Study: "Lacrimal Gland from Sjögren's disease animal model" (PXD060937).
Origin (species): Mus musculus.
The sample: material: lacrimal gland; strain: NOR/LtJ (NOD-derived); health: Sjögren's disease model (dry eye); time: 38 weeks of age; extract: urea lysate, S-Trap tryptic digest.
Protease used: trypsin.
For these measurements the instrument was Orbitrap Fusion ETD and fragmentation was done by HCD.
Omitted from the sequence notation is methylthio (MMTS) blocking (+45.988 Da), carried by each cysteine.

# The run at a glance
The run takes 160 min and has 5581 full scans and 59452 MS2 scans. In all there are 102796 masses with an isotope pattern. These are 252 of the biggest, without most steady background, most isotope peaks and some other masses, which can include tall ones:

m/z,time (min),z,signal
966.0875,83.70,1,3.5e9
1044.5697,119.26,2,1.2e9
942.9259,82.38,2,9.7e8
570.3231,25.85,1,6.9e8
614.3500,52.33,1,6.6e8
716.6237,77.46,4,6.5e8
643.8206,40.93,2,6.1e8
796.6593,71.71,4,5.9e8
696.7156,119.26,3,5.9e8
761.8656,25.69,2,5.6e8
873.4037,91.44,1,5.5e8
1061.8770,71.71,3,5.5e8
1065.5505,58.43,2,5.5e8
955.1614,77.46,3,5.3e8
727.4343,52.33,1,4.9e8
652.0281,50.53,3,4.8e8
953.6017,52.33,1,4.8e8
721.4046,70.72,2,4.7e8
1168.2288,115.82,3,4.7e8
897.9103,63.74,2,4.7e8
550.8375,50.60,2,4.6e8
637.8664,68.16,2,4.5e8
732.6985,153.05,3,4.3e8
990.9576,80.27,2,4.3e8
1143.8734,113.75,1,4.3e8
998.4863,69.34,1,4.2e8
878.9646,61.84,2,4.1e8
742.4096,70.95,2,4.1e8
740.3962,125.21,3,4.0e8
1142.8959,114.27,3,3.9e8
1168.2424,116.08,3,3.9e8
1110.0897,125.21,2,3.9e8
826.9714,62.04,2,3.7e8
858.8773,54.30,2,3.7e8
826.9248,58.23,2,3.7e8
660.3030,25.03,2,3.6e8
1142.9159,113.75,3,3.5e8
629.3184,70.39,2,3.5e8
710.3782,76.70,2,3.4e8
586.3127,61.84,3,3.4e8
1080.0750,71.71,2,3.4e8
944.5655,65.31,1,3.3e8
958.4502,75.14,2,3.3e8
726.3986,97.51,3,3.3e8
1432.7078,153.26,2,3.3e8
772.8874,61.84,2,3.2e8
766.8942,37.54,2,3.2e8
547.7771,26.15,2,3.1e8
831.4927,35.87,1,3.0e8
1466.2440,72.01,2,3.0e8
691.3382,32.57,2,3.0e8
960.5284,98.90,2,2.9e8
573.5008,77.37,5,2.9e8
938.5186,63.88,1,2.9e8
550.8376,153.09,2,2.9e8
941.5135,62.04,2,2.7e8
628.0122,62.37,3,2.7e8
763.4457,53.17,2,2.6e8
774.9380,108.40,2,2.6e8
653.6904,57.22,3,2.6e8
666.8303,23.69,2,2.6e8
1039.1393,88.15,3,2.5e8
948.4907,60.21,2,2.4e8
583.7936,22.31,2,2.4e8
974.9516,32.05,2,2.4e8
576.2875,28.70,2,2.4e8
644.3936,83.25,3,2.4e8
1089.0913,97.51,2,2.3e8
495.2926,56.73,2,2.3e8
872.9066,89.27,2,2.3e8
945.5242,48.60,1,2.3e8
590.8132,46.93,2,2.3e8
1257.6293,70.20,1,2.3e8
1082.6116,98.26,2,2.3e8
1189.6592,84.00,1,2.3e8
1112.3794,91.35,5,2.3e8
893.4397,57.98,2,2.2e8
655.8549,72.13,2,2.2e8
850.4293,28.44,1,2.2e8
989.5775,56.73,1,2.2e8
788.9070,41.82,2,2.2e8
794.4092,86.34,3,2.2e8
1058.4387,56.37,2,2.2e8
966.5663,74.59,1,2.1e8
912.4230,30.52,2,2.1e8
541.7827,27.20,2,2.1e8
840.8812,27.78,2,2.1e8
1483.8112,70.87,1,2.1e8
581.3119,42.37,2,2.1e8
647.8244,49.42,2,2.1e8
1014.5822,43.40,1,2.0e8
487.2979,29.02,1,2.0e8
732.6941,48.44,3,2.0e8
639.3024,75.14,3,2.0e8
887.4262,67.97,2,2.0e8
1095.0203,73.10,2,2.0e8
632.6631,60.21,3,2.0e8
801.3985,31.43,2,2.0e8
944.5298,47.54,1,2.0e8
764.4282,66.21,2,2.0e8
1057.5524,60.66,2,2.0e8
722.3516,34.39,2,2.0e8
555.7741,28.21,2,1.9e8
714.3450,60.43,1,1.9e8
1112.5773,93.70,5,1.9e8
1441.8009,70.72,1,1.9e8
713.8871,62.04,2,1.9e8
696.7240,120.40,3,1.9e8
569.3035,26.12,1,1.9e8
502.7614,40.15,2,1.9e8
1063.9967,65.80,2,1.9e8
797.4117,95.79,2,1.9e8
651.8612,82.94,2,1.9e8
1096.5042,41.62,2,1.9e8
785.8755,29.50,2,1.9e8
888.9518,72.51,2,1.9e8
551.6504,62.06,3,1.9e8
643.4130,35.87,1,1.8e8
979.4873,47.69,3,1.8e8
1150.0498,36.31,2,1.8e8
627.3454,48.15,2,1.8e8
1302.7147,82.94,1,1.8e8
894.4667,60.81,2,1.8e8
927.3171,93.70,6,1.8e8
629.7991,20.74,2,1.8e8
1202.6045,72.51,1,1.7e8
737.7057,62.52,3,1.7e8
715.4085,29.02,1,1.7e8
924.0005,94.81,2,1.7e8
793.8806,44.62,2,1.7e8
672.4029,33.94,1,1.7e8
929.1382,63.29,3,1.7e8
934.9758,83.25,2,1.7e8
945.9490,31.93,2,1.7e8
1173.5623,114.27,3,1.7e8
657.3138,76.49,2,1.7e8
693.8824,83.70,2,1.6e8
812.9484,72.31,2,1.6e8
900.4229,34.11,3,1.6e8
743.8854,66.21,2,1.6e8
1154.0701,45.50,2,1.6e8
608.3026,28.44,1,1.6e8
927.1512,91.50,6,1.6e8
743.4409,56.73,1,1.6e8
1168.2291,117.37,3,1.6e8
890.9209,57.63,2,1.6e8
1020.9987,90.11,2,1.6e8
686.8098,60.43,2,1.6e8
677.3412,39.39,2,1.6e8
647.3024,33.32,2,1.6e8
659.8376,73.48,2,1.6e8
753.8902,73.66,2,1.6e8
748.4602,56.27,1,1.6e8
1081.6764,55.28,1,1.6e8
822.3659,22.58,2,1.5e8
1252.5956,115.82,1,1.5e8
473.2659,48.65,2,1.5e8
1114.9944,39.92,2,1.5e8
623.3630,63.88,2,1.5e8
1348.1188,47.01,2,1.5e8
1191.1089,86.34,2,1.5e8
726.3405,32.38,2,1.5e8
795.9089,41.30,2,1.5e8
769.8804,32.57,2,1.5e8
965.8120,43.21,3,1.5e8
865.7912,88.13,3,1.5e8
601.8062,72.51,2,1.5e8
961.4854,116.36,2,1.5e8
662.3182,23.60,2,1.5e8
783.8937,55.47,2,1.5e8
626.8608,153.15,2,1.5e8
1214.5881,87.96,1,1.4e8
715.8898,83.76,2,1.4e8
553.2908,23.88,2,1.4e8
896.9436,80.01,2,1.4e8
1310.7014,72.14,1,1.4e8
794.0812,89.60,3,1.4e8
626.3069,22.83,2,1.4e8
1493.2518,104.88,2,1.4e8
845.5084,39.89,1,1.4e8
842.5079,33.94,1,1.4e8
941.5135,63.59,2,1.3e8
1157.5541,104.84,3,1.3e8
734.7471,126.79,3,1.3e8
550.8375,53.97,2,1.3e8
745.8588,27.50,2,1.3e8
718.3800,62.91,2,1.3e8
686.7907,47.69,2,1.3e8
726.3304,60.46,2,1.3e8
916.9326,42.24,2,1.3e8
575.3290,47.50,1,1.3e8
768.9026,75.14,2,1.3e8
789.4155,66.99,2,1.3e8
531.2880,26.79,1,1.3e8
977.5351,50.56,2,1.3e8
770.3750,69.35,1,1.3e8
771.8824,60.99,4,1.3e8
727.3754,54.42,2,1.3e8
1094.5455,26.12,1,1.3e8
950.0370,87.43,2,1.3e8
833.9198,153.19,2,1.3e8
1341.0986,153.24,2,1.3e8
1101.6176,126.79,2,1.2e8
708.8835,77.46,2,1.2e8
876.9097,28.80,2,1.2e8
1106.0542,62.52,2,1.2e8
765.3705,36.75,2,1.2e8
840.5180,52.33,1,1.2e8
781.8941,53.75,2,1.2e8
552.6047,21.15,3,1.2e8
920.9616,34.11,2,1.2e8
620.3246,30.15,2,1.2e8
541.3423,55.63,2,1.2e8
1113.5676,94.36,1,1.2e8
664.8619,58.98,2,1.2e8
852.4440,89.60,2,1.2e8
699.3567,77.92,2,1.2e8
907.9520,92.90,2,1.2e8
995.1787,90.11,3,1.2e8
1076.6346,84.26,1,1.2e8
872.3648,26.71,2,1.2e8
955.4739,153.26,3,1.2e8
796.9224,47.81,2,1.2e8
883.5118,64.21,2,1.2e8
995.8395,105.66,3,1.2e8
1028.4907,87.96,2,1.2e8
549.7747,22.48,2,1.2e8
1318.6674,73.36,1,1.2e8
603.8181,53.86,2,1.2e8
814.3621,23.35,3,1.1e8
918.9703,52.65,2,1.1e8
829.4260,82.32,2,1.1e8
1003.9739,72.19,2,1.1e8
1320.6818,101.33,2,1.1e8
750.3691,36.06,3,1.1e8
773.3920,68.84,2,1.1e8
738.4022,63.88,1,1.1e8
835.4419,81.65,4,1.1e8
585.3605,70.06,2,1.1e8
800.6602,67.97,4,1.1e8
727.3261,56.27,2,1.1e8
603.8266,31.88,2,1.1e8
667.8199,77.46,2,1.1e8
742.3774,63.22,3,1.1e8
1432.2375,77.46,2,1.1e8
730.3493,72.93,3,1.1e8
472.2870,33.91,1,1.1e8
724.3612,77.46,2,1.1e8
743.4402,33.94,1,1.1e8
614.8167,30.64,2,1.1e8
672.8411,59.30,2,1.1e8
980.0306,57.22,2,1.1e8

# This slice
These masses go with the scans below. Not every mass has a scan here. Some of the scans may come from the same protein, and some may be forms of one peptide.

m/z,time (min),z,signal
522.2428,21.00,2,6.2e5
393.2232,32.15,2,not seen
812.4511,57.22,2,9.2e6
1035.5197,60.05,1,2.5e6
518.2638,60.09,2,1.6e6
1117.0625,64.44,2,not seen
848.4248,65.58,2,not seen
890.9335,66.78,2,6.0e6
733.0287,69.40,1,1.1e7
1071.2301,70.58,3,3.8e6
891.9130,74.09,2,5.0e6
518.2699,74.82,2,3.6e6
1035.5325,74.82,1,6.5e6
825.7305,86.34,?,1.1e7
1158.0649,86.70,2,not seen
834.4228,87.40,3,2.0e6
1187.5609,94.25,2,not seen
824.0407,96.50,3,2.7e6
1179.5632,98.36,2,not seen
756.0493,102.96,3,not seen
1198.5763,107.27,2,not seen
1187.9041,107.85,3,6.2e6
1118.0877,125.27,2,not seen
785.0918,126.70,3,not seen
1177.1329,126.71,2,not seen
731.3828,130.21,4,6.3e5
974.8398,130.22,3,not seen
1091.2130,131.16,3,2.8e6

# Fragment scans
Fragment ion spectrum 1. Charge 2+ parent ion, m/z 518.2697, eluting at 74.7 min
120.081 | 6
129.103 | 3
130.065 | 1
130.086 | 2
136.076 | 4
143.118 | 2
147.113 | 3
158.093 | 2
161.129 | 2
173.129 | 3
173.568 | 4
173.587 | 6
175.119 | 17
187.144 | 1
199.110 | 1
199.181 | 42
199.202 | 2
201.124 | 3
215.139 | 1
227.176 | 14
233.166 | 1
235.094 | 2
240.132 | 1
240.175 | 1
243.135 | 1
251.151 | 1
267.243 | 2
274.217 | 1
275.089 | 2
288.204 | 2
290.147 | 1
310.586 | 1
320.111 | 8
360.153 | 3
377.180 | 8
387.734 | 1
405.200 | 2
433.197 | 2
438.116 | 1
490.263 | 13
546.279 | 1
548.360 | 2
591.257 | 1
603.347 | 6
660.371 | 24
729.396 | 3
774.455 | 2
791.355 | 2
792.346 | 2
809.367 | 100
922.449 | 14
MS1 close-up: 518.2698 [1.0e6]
Best match: LLCGLLSDR
Certainty: 99%
Other contenders: none in contention
Protein: Macrophage migration inhibitory factor (Mif, P34884)
Peak assignments: 809.367 -> y7, 199.181 -> a2, 660.371 -> y6, 175.119 -> y1, 922.449 -> y8, 227.176 -> b2, 490.263 -> y4, 320.111 -> internal-LCG, 377.180 -> y3, 603.347 -> y5, 201.124 -> internal-LS, 360.153 -> y3-17, 173.129 -> internal-LS-28, 433.197 -> b4, 405.200 -> a4, 792.346 -> y7-17, 791.355 -> y7-18, 158.093 -> y1-17, 290.147 -> y2, 546.279 -> b5

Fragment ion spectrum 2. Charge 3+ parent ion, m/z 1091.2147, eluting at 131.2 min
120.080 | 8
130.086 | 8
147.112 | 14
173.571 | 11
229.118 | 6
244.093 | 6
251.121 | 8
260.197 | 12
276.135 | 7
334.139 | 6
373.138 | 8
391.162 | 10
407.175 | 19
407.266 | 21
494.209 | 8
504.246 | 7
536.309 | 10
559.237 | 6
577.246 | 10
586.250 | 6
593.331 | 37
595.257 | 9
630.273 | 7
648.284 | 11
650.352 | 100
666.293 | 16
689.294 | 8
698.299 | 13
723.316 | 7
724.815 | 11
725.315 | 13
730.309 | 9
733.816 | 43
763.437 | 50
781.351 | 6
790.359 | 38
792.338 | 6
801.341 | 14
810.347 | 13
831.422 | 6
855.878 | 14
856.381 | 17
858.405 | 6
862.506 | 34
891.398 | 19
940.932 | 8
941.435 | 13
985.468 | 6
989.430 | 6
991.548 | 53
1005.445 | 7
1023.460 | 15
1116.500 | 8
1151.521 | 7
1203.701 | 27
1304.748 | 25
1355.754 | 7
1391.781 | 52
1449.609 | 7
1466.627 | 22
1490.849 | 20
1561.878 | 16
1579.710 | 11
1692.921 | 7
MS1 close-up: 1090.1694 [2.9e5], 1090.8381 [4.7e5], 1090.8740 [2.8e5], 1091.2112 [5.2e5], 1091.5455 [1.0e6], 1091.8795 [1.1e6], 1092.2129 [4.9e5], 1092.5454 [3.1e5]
Best match: MFQSTAGSGGVQEDALMAVSTLVEVLGGEFLK
Certainty: 99%
Other contenders: none in contention
Protein: Importin subunit beta-1 (Kpnb1, P70168)
Peak assignments: 650.352 -> y6, 991.548 -> y9, 1391.781 -> y13, 763.437 -> y7, 593.331 -> y5, 862.506 -> y8, 1203.701 -> y11, 1304.748 -> y12, 1466.627 -> b15, 407.266 -> y3, 1490.849 -> y14, 407.175 -> b3, 1561.878 -> y15, 666.293 -> b6, 1023.460 -> b11, 147.112 -> y1, 810.347 -> b8, 260.197 -> y2, 1579.710 -> b16, 648.284 -> b6-18, 577.246 -> b5-18, 391.162 -> internal-GGEF, 536.309 -> y4, 595.257 -> b5, 251.121 -> a2, 494.209 -> b4, 130.086 -> y1-17, 373.138 -> internal-QED, 120.080 -> immonium F, 1692.921 -> y16, 276.135 -> internal-FQ, 1005.445 -> b11-18, 723.316 -> b7, 1151.521 -> b12, 1449.609 -> b15-17, 229.118 -> internal-VE, 244.093 -> internal-GGE, 334.139 -> internal-GEF, 792.338 -> b8-18

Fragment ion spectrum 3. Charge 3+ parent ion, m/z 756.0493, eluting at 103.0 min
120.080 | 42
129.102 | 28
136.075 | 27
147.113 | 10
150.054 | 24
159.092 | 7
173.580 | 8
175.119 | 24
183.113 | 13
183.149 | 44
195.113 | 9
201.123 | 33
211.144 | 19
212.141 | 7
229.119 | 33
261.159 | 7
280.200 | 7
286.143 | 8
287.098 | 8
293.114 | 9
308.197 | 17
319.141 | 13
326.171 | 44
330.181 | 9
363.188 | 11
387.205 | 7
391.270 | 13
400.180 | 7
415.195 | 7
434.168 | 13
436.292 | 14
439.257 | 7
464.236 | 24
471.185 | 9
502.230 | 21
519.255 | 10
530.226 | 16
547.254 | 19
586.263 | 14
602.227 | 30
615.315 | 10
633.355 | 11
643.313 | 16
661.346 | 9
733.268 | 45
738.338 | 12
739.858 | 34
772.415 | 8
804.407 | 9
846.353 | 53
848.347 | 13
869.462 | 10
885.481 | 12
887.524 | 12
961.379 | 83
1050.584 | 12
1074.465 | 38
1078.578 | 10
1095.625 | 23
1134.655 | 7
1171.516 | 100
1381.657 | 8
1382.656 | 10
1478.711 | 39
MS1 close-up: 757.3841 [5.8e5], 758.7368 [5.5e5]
Best match: LDGNFLKPPIPLDLMMCFR
Certainty: 99%
Other contenders: none in contention
Protein: Prolargin (Prelp, Q9JK53)
Peak assignments: 1171.516 -> y9, 961.379 -> y7, 846.353 -> y6, 733.268 -> y5, 183.149 -> internal-PI-28, 326.171 -> internal-PLD, 120.080 -> immonium F, 1478.711 -> y12, 1074.465 -> y8, 739.858 -> y12(2+), 229.119 -> b2, 201.123 -> a2, 602.227 -> y4, 175.119 -> y1, 1095.625 -> b10, 547.254 -> b5, 211.144 -> internal-PI, 308.197 -> internal-PPI, 530.226 -> b5-17, 643.313 -> b6-17, 586.263 -> y9(2+), 436.292 -> internal-LKPP, 319.141 -> internal-GNF, 434.168 -> internal-DGNF, 885.481 -> b8, 1382.656 -> y11 iso1, 519.255 -> a5, 471.185 -> y3, 195.113 -> internal-PP, 1381.657 -> y11, 287.098 -> internal-DGN, 286.143 -> b3, 261.159 -> internal-FL, 439.257 -> internal-IPLD, 400.180 -> b4

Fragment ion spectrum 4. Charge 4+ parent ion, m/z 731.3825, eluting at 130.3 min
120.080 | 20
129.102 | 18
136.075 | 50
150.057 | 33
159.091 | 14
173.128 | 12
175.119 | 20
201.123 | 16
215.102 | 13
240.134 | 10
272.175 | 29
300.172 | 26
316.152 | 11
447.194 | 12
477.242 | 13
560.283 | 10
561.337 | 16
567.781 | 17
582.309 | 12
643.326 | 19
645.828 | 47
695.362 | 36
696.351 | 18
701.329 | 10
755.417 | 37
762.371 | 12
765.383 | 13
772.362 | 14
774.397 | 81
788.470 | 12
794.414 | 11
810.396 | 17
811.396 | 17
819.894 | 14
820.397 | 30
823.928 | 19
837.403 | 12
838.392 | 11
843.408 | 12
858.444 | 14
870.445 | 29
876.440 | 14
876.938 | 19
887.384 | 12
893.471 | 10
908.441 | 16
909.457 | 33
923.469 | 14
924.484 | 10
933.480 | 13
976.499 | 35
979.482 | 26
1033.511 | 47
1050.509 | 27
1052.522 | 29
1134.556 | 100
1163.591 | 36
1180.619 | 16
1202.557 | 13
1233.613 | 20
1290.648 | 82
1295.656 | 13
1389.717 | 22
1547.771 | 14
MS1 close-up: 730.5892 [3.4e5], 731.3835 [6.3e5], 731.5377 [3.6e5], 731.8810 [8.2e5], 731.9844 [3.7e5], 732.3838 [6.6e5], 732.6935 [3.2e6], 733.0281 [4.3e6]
Best match: VDTMIVQAISLLDDLDKELNNYIMR
Certainty: 99%
Other contenders: none in contention
Protein: Nucleolar protein 58 (Nop58, Q6DFW4)
Peak assignments: 136.075 -> immonium Y, 1163.591 -> y9-17, 976.499 -> y16(2+), 1052.522 -> y8, 175.119 -> y1, 876.938 -> y14(2+) iso1, 696.351 -> y5, 811.396 -> y13-17(2+), 810.396 -> y6, 1180.619 -> y9, 819.894 -> y13(2+), 858.444 -> b8, 876.440 -> y14(2+), 923.469 -> y7, 1295.656 -> y10, 215.102 -> b2, 582.309 -> y4, 762.371 -> y12(2+), 447.194 -> b4, 316.152 -> b3, 560.283 -> b5

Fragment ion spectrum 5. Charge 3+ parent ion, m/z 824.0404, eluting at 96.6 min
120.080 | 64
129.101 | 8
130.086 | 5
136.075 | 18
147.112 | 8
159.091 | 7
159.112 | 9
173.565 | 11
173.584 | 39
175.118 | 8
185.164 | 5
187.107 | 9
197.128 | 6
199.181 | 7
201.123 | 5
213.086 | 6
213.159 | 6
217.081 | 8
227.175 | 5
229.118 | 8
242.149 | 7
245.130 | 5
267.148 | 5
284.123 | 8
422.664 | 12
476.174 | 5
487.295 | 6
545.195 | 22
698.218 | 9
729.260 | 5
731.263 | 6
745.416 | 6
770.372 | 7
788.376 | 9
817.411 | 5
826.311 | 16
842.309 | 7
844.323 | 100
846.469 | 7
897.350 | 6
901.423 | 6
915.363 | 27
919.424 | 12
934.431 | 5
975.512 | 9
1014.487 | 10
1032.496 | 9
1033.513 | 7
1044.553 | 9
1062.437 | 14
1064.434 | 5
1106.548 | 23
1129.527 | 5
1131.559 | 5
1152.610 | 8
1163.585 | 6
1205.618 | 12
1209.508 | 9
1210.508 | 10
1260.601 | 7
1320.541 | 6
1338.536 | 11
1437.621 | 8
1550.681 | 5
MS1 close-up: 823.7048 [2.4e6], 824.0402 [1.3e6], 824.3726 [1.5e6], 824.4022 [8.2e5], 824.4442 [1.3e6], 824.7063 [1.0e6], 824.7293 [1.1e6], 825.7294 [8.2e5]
Best match: YYLTDNEYFEVTEKETPDGR as its M+1 isotope
Certainty: 35%
Other contenders: none in contention
Protein: Protocadherin gamma B2-alpha C (Q8K486), if the peptide is right
Peak assignments: 120.080 -> immonium F, 136.075 -> immonium Y, 1062.437 -> b8, 1338.536 -> b10, 1210.508 -> b9 iso1, 1014.487 -> y9-18, 1032.496 -> y9, 1209.508 -> b9, 1437.621 -> b11, 175.118 -> y1, 1260.601 -> y11, 1320.541 -> b10-18, 1131.559 -> y10

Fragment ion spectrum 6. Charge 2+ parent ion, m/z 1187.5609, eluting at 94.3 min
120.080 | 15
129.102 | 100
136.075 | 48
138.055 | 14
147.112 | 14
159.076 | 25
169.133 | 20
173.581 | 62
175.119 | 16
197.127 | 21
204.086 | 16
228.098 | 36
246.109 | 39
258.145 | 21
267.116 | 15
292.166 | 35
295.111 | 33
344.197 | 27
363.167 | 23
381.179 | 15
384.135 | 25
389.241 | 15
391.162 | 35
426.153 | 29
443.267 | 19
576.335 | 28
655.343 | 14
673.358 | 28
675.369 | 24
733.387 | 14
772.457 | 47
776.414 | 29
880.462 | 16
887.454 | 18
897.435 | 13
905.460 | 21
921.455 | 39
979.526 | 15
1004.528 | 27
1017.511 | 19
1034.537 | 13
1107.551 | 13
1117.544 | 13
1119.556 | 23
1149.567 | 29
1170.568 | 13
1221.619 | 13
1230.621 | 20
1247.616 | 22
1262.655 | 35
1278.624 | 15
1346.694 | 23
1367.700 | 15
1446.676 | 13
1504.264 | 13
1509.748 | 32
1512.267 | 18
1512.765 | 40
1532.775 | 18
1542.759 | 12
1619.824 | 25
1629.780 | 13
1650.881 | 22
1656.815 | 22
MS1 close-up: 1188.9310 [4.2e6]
Best match: M(+15.99)FMSELSGNVIDICPVGALTSK
Certainty: 90%
Other contenders: MFM(+15.99)SELSGNVIDICPVGALTSK (prob. 10%)
Protein: NADH-ubiquinone oxidoreductase 75 kDa subunit, mitochondrial (Ndufs1, Q91VD9)
Peak assignments (top candidate): 129.102 -> y1-18, 772.457 -> y8, 921.455 -> y9, 1262.655 -> y12, 295.111 -> b2, 1149.567 -> y11, 426.153 -> b3, 576.335 -> y6, 1619.824 -> y16, 258.145 -> internal-LSG, 1017.511 -> y10-17, 1532.775 -> y15, 267.116 -> a2, 120.080 -> immonium F, 147.112 -> y1, 1034.537 -> y10

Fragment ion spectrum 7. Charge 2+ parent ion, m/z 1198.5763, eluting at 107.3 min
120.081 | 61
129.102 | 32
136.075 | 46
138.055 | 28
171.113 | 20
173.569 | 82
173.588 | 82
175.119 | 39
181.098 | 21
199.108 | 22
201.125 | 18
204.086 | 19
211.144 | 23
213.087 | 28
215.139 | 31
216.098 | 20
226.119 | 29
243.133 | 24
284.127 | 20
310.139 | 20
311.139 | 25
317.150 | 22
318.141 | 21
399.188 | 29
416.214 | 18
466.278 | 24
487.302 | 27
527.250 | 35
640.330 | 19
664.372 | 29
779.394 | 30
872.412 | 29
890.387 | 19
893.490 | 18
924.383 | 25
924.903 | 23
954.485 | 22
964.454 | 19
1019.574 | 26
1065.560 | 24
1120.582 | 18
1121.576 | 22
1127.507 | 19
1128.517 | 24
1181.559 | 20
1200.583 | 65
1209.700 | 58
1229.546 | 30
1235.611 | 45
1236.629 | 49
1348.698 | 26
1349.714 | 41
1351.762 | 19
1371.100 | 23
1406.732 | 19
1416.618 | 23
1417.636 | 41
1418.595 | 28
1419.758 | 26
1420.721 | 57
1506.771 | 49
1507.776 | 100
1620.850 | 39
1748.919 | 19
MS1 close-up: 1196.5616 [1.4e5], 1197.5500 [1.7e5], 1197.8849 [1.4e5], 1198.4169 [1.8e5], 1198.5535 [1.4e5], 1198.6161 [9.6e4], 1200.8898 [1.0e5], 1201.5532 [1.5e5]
Best match: CTPTEAQLSAIDDLIDSMSLVK
Certainty: 90%
Other contenders: none in contention
Protein: X-ray repair cross-complementing protein 5 (Xrcc5, P27641)
Peak assignments: 1506.771 -> y14, 1235.611 -> y11, 129.102 -> y1-18, 779.394 -> y7, 664.372 -> y6, 1348.698 -> y12, 1419.758 -> y13, 1121.576 -> y10 iso1, 890.387 -> b8, 1120.582 -> y10

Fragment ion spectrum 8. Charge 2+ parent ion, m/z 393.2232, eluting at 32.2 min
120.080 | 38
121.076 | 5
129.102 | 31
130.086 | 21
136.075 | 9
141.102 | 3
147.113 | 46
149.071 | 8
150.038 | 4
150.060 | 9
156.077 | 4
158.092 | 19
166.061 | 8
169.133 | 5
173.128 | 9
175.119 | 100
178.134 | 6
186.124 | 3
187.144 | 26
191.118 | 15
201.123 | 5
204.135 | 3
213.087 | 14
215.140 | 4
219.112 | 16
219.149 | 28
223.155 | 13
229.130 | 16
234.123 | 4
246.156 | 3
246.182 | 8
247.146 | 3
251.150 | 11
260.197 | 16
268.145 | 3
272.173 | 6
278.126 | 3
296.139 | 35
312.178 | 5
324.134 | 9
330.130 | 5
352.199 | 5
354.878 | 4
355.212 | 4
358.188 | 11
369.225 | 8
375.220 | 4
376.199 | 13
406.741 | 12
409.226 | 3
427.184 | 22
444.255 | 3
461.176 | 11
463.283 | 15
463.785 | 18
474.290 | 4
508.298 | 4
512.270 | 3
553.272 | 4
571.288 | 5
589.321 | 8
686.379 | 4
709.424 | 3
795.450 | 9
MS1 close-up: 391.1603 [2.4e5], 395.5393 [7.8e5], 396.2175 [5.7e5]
Best match: VPDVDIK
Certainty: 90%
Other contenders: none in contention
Protein: AHNAK nucleoprotein (Ahnak, E9Q616)
Peak assignments: 147.113 -> y1, 129.102 -> y1-18, 130.086 -> y1-17, 260.197 -> y2, 589.321 -> y5, 169.133 -> a2, 474.290 -> y4, 375.220 -> y3, 686.379 -> y6

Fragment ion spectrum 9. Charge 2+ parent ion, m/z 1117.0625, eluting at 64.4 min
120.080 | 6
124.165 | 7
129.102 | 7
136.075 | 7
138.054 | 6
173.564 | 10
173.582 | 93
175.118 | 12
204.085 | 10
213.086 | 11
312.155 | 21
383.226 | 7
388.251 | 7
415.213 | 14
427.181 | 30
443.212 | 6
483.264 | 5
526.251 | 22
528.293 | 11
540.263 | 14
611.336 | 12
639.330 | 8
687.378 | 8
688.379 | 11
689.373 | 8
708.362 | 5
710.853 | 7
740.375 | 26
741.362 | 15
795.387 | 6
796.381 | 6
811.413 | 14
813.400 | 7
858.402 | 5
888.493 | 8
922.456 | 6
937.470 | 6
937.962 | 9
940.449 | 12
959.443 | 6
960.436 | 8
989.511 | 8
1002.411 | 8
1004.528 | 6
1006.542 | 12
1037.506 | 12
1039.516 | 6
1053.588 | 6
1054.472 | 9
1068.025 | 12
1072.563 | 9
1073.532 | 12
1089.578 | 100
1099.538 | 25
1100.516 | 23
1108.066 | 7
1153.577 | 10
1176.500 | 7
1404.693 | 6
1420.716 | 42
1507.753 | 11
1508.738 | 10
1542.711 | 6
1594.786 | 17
Best match: VPDVDISSPGINVEAPDIHMK
Certainty: 98%
Other contenders: none in contention
Protein: AHNAK nucleoprotein (Ahnak, E9Q616)
Peak assignments: 1420.716 -> y13, 427.181 -> internal-PDVD, 740.375 -> y6, 526.251 -> b5, 312.155 -> b3, 1594.786 -> y15, 540.263 -> internal-PDVDI, 415.213 -> y3, 811.413 -> y7, 611.336 -> a6, 940.449 -> y8, 528.293 -> y4, 1507.753 -> y14, 1153.577 -> y10, 639.330 -> b6, 813.400 -> b8, 129.102 -> y1-18, 1108.066 -> precursor-18(2+), 710.853 -> y13(2+), 922.456 -> y8-18, 795.387 -> b8-18, 1039.516 -> y9, 443.212 -> internal-DVDI, 1404.693 -> b14-18, 708.362 -> b7-18

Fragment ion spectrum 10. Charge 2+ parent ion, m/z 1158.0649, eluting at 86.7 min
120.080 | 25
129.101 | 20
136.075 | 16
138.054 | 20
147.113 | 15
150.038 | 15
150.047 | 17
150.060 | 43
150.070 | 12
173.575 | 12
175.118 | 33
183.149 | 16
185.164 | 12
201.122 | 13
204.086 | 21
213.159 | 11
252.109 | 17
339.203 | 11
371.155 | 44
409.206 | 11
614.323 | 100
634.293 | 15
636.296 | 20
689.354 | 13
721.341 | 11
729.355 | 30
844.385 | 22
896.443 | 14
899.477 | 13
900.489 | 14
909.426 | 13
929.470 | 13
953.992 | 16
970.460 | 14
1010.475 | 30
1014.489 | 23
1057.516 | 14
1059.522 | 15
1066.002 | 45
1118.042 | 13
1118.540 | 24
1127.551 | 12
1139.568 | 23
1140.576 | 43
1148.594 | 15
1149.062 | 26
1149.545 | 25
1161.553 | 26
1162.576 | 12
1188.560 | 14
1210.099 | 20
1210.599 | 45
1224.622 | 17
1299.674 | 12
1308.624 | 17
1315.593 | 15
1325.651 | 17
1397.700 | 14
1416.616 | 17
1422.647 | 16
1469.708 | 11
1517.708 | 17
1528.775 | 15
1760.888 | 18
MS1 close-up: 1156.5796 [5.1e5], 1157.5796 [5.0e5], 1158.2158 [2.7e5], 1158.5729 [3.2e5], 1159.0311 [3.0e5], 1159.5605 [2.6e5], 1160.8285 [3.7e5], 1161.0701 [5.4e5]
Best match: LAPGTDPIQNFFAVDN(+0.98)GPGLDR
Certainty: 99%
Other contenders: none in contention
Protein: Collagen alpha-1(VII) chain (Col7a1, Q63870)
Peak assignments: 614.323 -> y6, 1066.002 -> y20(2+), 371.155 -> internal-PGTD, 175.118 -> y1, 729.355 -> y7, 1149.062 -> precursor-18(2+), 1161.553 -> y11, 1149.545 -> precursor-17(2+), 120.080 -> immonium F, 1014.489 -> y10, 844.385 -> y8, 1760.888 -> y16, 1308.624 -> y12, 1422.647 -> y13, 1057.516 -> y20-17(2+), 339.203 -> b4

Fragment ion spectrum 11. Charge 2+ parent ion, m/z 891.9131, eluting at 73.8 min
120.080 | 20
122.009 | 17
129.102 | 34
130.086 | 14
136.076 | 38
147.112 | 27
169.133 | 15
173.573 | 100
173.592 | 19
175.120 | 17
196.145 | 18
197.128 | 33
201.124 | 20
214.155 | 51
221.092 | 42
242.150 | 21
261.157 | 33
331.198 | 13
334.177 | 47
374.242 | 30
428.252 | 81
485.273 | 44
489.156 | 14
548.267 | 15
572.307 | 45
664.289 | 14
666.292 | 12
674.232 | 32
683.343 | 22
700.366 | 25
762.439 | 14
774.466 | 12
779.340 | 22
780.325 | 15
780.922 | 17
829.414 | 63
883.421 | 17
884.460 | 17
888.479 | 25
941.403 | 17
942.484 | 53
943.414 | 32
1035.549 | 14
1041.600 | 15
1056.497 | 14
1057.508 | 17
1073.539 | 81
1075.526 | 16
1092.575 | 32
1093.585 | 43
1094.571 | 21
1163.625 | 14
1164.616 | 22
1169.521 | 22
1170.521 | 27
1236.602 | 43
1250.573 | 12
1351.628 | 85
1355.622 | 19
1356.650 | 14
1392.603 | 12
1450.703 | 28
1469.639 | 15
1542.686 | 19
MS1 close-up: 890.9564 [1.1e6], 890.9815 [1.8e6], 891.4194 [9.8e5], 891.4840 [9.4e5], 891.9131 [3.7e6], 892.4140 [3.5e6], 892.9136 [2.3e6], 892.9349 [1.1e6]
Best match: QLCDNAGFDATNILNK
Certainty: 99%
Other contenders: none in contention
Protein: T-complex protein 1 subunit eta (Cct7, P80313)
Peak assignments: 214.155 -> a2, 1093.585 -> y10 iso1, 129.102 -> y1-18, 261.157 -> y2, 1092.575 -> y10, 674.232 -> b6-17, 374.242 -> y3, 147.112 -> y1, 888.479 -> y8, 242.150 -> b2, 120.080 -> immonium F, 1035.549 -> y9, 1163.625 -> y11, 489.156 -> b4-17, 130.086 -> y1-17

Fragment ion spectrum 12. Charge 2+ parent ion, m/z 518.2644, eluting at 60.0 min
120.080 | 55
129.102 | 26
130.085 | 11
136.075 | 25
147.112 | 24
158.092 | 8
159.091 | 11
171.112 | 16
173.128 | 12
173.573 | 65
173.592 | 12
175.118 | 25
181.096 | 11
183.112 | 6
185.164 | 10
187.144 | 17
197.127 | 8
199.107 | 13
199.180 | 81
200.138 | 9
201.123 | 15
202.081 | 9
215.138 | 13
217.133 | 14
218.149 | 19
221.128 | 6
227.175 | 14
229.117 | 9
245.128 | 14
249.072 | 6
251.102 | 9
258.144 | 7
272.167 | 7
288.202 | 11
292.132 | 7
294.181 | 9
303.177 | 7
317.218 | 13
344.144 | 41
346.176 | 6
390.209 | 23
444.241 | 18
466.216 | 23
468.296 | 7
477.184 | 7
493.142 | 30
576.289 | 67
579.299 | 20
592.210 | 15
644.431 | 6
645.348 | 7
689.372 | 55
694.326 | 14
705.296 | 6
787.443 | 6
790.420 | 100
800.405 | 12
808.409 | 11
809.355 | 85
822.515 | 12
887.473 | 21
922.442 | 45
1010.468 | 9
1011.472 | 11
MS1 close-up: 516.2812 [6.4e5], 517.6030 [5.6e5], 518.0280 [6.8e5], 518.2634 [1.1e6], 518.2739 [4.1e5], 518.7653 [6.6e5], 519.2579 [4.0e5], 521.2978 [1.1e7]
Best match: ILDDICVAK
Certainty: 99%
Other contenders: none in contention
Protein: Lysine--tRNA ligase (Kars1, Q99MN1)
Peak assignments: 809.355 -> y7, 199.180 -> a2, 922.442 -> y8, 344.144 -> internal-LDD, 493.142 -> internal-DDIC, 129.102 -> y1-18, 147.112 -> y1, 466.216 -> y4, 579.299 -> y5, 218.149 -> y2, 201.123 -> y2-17, 227.175 -> b2, 694.326 -> y6, 317.218 -> y3, 130.085 -> y1-17, 200.138 -> y2-18, 477.184 -> internal-DICV

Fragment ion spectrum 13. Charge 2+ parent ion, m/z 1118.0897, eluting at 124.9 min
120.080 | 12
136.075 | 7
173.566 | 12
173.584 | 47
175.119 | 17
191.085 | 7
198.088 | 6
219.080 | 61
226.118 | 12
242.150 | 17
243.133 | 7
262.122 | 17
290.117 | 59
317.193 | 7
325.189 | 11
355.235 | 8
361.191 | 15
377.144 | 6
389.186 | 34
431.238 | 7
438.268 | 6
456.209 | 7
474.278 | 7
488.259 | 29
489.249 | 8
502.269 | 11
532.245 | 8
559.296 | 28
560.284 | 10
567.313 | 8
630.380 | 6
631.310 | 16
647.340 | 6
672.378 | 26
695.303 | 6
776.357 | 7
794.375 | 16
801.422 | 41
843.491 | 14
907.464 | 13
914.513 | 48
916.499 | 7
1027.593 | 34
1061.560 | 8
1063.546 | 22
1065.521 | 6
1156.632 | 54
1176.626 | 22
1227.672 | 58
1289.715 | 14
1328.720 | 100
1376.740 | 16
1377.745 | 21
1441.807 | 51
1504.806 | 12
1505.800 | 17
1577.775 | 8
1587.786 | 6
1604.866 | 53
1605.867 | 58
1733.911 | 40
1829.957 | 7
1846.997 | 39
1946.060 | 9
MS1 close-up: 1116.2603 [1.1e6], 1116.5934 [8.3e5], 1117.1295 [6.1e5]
Best match: IQFNDLQSLLCATLQNVLR
Certainty: 90%
Other contenders: none in contention
Protein: Importin subunit beta-1 (Kpnb1, P70168)
Peak assignments: 1063.546 -> y9, 1176.626 -> y10, 1377.745 -> y12 iso1, 175.119 -> y1, 242.150 -> b2, 1505.800 -> y13 iso1, 1376.740 -> y12, 1289.715 -> y11, 843.491 -> y7, 120.080 -> immonium F, 1504.806 -> y13, 1061.560 -> y18(2+), 1829.957 -> y16-17

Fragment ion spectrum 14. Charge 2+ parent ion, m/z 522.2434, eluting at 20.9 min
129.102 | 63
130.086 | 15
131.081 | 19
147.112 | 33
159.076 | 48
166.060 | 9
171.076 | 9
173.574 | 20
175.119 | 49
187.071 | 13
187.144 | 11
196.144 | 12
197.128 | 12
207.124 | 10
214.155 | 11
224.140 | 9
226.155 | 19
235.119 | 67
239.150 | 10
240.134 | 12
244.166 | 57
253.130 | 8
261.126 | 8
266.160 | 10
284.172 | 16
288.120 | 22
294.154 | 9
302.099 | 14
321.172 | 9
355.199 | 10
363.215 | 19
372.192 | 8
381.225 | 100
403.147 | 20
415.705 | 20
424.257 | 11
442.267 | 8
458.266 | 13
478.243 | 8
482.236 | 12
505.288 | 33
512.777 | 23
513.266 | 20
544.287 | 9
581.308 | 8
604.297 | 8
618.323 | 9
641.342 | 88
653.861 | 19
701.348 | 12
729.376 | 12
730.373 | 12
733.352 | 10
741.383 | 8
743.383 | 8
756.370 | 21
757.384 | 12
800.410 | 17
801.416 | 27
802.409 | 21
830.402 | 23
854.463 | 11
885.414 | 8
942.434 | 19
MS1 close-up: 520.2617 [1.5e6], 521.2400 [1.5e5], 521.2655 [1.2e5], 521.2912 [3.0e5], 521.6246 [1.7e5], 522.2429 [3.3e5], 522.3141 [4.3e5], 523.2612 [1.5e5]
Best match: TGEDPYPHK
Certainty: 99%
Other contenders: none in contention
Protein: Lysine--tRNA ligase (Kars1, Q99MN1)
Peak assignments: 381.225 -> y3, 641.342 -> y5, 129.102 -> y1-18, 159.076 -> b2, 147.112 -> y1, 288.120 -> b3, 756.370 -> y6, 403.147 -> b4, 942.434 -> y8, 131.081 -> a2, 363.215 -> y3-18, 284.172 -> y2, 130.086 -> y1-17, 302.099 -> internal-GED, 266.160 -> y2-18, 321.172 -> y5(2+), 544.287 -> y4, 885.414 -> y7

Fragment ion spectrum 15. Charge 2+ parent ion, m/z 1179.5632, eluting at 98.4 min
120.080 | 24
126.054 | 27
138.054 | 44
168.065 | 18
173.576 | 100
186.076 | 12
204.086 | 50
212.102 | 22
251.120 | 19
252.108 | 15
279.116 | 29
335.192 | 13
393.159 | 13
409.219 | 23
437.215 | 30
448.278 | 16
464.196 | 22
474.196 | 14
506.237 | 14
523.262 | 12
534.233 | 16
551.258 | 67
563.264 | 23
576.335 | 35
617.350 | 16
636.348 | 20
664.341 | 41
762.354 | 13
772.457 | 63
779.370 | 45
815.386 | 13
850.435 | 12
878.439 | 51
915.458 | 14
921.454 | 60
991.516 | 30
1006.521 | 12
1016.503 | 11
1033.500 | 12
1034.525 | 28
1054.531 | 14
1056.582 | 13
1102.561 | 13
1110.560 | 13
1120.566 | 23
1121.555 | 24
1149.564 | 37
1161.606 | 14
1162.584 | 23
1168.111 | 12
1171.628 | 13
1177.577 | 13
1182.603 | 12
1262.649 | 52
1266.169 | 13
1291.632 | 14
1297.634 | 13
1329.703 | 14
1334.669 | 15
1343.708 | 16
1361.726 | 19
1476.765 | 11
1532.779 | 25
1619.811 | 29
Against scan 6, the neutral mass is about 16.00 Da lighter. Shared peaks include that scan's y6, y8, y9, y11, y12, y15 and y16. Moved by the same mass: that scan's b2 to 279.116.
Best match: MFMSELSGNVIDICPVGALTSK
Certainty: 99%
Other contenders: none in contention
Protein: NADH-ubiquinone oxidoreductase 75 kDa subunit, mitochondrial (Ndufs1, Q91VD9)
Peak assignments: 772.457 -> y8, 921.454 -> y9, 1262.649 -> y12, 1149.564 -> y11, 576.335 -> y6, 1619.811 -> y16, 279.116 -> b2, 1532.779 -> y15, 120.080 -> immonium F, 251.120 -> a2, 1361.726 -> y13, 1343.708 -> y13-18, 448.278 -> y4, 335.192 -> y3

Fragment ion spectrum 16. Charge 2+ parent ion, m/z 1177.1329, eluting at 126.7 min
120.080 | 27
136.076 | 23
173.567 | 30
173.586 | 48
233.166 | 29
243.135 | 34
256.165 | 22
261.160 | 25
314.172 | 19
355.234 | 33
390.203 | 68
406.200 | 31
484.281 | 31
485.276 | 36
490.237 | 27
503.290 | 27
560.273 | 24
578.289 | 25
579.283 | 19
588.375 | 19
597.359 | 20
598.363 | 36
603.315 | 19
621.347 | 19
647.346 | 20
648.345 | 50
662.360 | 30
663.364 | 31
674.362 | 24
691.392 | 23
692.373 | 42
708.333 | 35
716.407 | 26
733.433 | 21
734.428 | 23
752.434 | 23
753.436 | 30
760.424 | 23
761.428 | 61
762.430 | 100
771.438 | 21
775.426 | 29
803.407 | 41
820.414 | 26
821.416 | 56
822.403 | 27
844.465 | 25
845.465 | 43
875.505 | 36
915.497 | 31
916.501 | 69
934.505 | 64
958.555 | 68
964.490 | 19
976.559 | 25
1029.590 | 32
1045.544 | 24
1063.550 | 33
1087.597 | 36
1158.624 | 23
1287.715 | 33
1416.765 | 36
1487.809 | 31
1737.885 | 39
Best match: LFELLSYAESIEEQLNTLLK
Certainty: 99%
Other contenders: none in contention
Protein: Poly(A) RNA polymerase, mitochondrial (Mtpap, Q9D0D3)
Peak assignments: 958.555 -> y8, 390.203 -> b3, 1737.885 -> y15, 598.363 -> b5-18, 485.276 -> b4-18, 1416.765 -> y12, 1087.597 -> y9, 1287.715 -> y11, 1487.809 -> y13, 233.166 -> a2, 120.080 -> immonium F, 503.290 -> b4, 261.160 -> b2, 136.076 -> immonium Y, 588.375 -> y5

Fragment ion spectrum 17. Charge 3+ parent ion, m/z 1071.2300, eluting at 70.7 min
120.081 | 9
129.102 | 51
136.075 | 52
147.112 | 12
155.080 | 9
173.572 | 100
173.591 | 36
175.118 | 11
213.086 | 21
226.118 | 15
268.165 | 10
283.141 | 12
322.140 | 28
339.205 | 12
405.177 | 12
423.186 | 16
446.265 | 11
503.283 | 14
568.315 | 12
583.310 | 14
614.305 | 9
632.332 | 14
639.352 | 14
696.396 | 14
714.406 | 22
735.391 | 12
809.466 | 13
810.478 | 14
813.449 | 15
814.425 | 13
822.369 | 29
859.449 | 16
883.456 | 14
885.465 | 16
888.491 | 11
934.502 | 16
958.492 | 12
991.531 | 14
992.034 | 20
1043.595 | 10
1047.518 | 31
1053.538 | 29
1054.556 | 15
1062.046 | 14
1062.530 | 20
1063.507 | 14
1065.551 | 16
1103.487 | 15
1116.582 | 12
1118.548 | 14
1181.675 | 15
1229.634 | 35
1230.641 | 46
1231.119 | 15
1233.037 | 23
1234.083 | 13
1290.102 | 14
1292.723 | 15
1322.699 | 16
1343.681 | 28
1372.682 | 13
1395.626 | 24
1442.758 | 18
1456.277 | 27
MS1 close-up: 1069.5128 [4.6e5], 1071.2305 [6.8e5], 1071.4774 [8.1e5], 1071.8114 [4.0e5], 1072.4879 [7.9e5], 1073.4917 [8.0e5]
Best match: GDKPGLAIGGNIQ(+0.98)APHLEVNPSSVNIEGLEGK
Certainty: 45%
Other contenders: GDKPGLAIGGNIQAPHLEVNPSSVNIEGLEGK as its M+1 isotope (prob. 15%); GDKPGLAIGGN(+0.98)IQAPHLEVNPSSVNIEGLEGK (prob. 10%)
Protein: AHNAK nucleoprotein (Ahnak, E9Q616), if the peptide is right
Peak assignments (top candidate): 129.102 -> y1-18, 1230.641 -> y24(2+), 1229.634 -> y12, 1343.681 -> y13, 1456.277 -> y29(2+), 992.034 -> b20(2+), 1442.758 -> y14, 1322.699 -> y26(2+), 1065.551 -> precursor-17(3+), 859.449 -> y8, 885.465 -> b18(2+), 639.352 -> b7, 503.283 -> y5, 632.332 -> y6, 809.466 -> b9, 735.391 -> b8-17, 283.141 -> b3-18, 568.315 -> b6, 1116.582 -> y21(2+), 339.205 -> internal-PGLA, 147.112 -> y1, 446.265 -> y4, 614.305 -> y6-18

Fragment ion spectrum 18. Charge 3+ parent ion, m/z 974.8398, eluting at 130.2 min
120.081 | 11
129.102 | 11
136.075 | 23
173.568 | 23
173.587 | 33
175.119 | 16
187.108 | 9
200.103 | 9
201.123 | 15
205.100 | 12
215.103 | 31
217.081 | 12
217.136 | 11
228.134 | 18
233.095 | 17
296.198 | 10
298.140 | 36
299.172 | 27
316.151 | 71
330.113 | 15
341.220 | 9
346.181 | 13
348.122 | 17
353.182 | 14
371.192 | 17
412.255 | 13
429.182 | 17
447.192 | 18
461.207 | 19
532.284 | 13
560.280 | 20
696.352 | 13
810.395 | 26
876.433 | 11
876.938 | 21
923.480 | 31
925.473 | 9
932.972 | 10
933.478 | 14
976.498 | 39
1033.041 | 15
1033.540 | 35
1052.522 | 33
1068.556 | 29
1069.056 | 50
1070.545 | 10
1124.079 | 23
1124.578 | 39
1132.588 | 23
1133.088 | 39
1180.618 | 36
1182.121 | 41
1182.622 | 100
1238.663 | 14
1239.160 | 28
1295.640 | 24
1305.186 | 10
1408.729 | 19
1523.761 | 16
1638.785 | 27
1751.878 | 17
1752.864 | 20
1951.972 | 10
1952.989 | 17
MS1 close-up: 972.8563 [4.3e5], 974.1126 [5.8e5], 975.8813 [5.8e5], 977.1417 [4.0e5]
The same neutral mass as scan 4, at another charge and at about the same time. The peaks in common include scan 4's y5, y6, y7, y8, y9, y10, y14(2+) and y16(2+).
Best match: VDTMIVQAISLLDDLDKELNNYIMR
Certainty: 99%
Other contenders: none in contention
Protein: Nucleolar protein 58 (Nop58, Q6DFW4)
Peak assignments: 1182.622 -> y20(2+) iso1, 316.151 -> b3, 1069.056 -> y18(2+) iso1, 1182.121 -> y20(2+), 1133.088 -> y19(2+) iso1, 1124.578 -> y19-17(2+) iso1, 976.498 -> y16(2+), 298.140 -> b3-18, 1180.618 -> y9, 1033.540 -> y17(2+) iso1, 1052.522 -> y8, 923.480 -> y7, 215.103 -> b2, 1068.556 -> y18(2+), 1239.160 -> y21(2+) iso1, 1638.785 -> y13, 299.172 -> internal-VQA, 810.395 -> y6, 1295.640 -> y10, 136.075 -> immonium Y, 1124.079 -> y19-17(2+), 1132.588 -> y19(2+), 876.938 -> y14(2+) iso1, 560.280 -> b5, 461.207 -> internal-DTMI, 1408.729 -> y11, 447.192 -> b4, 228.134 -> internal-VQ, 1952.989 -> y16 iso1, 233.095 -> internal-TM, 429.182 -> b4-18, 1751.878 -> y14, 348.122 -> internal-DTM, 175.119 -> y1, 1523.761 -> y12, 1033.041 -> y17(2+), 330.113 -> internal-DTM-18, 201.123 -> internal-IS, 933.478 -> y15(2+) iso1, 1238.663 -> y21(2+), 412.255 -> internal-IVQA, 532.284 -> a5, 696.352 -> y5, 346.181 -> internal-TMI, 205.100 -> internal-TM-28, 217.081 -> internal-DT, 876.433 -> y14(2+), 932.972 -> y15(2+), 1951.972 -> y16, 187.108 -> a2, 200.103 -> internal-QA, 341.220 -> internal-IVQ

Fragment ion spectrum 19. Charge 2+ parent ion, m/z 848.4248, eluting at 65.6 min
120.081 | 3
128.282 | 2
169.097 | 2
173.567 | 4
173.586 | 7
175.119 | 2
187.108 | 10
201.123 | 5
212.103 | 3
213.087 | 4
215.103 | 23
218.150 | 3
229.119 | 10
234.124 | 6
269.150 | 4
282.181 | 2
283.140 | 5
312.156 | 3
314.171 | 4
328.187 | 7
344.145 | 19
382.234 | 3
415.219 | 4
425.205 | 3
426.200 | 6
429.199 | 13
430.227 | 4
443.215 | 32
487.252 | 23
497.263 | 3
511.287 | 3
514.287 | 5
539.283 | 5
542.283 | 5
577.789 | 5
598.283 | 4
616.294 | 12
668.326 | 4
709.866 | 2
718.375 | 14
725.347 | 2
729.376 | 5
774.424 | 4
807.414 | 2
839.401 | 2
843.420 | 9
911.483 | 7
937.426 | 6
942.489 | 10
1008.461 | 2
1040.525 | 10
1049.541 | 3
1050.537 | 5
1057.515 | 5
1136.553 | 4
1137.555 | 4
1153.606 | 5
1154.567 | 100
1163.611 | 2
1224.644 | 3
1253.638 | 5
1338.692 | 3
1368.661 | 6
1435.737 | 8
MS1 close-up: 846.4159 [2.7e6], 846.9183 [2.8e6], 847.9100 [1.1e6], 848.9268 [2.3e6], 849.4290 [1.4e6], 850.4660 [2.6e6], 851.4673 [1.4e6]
Best match: VDIDVPDVNIEGPDAK
Certainty: 90%
Other contenders: none in contention
Protein: AHNAK nucleoprotein (Ahnak, E9Q616)
Peak assignments: 1154.567 -> y11, 443.215 -> b4, 215.103 -> b2, 487.252 -> y5, 344.145 -> internal-DID, 616.294 -> y6, 229.119 -> internal-DI, 187.108 -> a2, 942.489 -> y9, 843.420 -> y8, 328.187 -> b3, 1368.661 -> y13, 426.200 -> internal-PDVN, 514.287 -> a5, 729.376 -> y7, 1057.515 -> y10, 542.283 -> b5, 201.123 -> y2-17, 539.283 -> internal-PDVNI, 577.789 -> y11(2+), 1253.638 -> y12, 430.227 -> y4, 598.283 -> y6-18, 668.326 -> internal-PDVNIE, 415.219 -> a4, 1137.555 -> y11-18 iso1, 1136.553 -> y11-18, 213.087 -> internal-PD, 425.205 -> b4-18, 312.156 -> internal-DVP, 218.150 -> y2

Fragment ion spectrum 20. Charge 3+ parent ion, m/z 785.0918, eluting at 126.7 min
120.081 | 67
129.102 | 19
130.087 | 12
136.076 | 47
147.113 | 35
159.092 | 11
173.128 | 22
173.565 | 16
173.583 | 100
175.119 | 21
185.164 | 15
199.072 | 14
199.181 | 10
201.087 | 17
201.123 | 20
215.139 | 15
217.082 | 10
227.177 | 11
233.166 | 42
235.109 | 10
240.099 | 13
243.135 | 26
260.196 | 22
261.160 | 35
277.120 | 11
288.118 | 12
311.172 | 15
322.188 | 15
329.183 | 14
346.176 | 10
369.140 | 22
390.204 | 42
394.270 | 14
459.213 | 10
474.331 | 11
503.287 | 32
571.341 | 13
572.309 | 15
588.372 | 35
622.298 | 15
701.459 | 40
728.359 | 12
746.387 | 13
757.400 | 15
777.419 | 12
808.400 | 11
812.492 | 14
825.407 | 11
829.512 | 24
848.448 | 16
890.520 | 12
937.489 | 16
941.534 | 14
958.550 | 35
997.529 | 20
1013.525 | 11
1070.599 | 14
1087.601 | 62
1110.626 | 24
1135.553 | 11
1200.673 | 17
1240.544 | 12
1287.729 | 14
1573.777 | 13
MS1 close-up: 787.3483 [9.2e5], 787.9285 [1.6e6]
Same neutral mass as scan 16, at another charge and at about the same time. Recurring here: that scan's b2, b3, b4, y5, y8, y9 and y11.
Best match: LFELLSYAESIEEQLNTLLK
Certainty: 99%
Other contenders: none in contention
Protein: Poly(A) RNA polymerase, mitochondrial (Mtpap, Q9D0D3)
Peak assignments: 120.081 -> immonium F, 1087.601 -> y9, 136.076 -> immonium Y, 390.204 -> b3, 233.166 -> a2, 701.459 -> y6, 958.550 -> y8, 588.372 -> y5, 147.113 -> y1, 261.160 -> b2, 503.287 -> b4, 243.135 -> internal-EL, 829.512 -> y7, 173.128 -> internal-LS-28, 260.196 -> y2, 201.123 -> internal-LS, 129.102 -> y1-18, 1200.673 -> y10, 201.087 -> internal-AE, 937.489 -> b8, 848.448 -> b7-18, 215.139 -> internal-TL, 311.172 -> internal-LNT-18, 812.492 -> y7-17, 941.534 -> y8-17, 1287.729 -> y11, 329.183 -> internal-LNT, 199.072 -> internal-ES-18, 571.341 -> y5-17, 288.118 -> internal-AES, 130.087 -> y1-17, 1135.553 -> b10-18, 474.331 -> y4, 227.177 -> internal-LL, 277.120 -> internal-FE, 199.181 -> internal-LL-28, 217.082 -> internal-ES, 235.109 -> internal-YA

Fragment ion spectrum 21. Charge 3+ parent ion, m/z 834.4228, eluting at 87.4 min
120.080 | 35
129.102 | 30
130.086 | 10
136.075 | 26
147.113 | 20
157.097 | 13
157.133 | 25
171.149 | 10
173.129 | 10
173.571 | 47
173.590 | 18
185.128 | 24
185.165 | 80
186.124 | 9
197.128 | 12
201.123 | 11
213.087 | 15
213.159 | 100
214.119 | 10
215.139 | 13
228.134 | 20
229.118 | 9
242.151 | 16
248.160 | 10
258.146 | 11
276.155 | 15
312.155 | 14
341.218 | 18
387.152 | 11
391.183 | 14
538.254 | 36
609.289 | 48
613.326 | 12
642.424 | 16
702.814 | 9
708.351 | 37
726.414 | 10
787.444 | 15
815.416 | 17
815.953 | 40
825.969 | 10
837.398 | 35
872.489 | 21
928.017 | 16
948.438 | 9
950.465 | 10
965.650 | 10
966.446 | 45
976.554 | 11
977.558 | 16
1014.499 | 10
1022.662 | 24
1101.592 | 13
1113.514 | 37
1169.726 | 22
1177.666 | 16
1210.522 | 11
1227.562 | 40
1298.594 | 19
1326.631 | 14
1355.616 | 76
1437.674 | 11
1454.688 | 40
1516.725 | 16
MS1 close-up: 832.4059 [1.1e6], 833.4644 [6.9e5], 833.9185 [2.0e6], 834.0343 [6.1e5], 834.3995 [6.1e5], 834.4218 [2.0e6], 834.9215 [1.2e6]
Best match: DLDSKFAYIQVTHVTPFFDEK as its M+1 isotope
Certainty: 25%
Other contenders: MGKRAGGAAAAAAAASTSSAAGLEPAAGR(+0.98) (prob. 15%)
Peak assignments (top candidate): 538.254 -> y4, 120.080 -> immonium F, 129.102 -> y1-18, 136.075 -> immonium Y, 147.113 -> y1, 276.155 -> y2, 391.183 -> y3, 258.146 -> y2-18, 201.123 -> a2, 130.086 -> y1-17, 229.118 -> b2

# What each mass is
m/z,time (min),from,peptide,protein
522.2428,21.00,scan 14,TGEDPYPHK,Kars1
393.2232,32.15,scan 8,VPDVDIK,Ahnak
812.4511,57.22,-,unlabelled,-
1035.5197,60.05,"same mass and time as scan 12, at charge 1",ILDDICVAK,Kars1
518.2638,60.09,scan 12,ILDDICVAK,Kars1
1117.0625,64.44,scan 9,VPDVDISSPGINVEAPDIHMK,Ahnak
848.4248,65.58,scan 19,VDIDVPDVNIEGPDAK,Ahnak
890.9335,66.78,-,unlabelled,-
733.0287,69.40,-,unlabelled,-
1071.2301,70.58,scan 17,GDKPGLAIGGNIQ(+0.98)APHLEVNPSSVNIEGLEGK (only a guess),"Ahnak, if the peptide is right"
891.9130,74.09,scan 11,QLCDNAGFDATNILNK,Cct7
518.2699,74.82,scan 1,LLCGLLSDR,Mif
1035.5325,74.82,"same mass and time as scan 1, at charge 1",LLCGLLSDR,Mif
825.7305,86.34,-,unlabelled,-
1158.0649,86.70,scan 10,LAPGTDPIQNFFAVDN(+0.98)GPGLDR,Col7a1
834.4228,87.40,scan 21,DLDSKFAYIQVTHVTPFFDEK as its M+1 isotope (only a guess),-
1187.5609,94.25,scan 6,M(+15.99)FMSELSGNVIDICPVGALTSK (site uncertain),Ndufs1
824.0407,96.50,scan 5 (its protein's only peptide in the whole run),YYLTDNEYFEVTEKETPDGR as its M+1 isotope (only a guess),"Protocadherin gamma B2-alpha C (Q8K486), if the peptide is right (rests on one peptide)"
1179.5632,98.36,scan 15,MFMSELSGNVIDICPVGALTSK,Ndufs1
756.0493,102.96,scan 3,LDGNFLKPPIPLDLMMCFR,Prelp
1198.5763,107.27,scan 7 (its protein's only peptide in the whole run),CTPTEAQLSAIDDLIDSMSLVK,Xrcc5 (rests on one peptide)
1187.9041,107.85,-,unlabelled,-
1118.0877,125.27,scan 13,IQFNDLQSLLCATLQNVLR,Kpnb1
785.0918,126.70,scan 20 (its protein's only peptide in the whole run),LFELLSYAESIEEQLNTLLK,Mtpap (rests on one peptide)
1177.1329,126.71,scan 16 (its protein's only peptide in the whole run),LFELLSYAESIEEQLNTLLK,Mtpap (rests on one peptide)
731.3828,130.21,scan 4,VDTMIVQAISLLDDLDKELNNYIMR,Nop58
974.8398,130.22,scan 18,VDTMIVQAISLLDDLDKELNNYIMR,Nop58
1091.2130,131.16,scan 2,MFQSTAGSGGVQEDALMAVSTLVEVLGGEFLK,Kpnb1

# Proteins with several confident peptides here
- Scans 2 and 13: 2 peptides of Importin subunit beta-1 (Kpnb1, P70168). These scans cover residues 575-593 and 614-645 of its 876 residues.
- Scans 8, 9 and 19: 3 peptides of AHNAK nucleoprotein (Ahnak, E9Q616). These scans cover residues 1225-1231, 1287-1302 and 4899-4919 of its 5656 residues. Scan 17 may belong here too.
- Scans 12 and 14: 2 peptides of Lysine--tRNA ligase (Kars1, Q99MN1). These scans cover residues 88-96 and 420-428 of its 595 residues.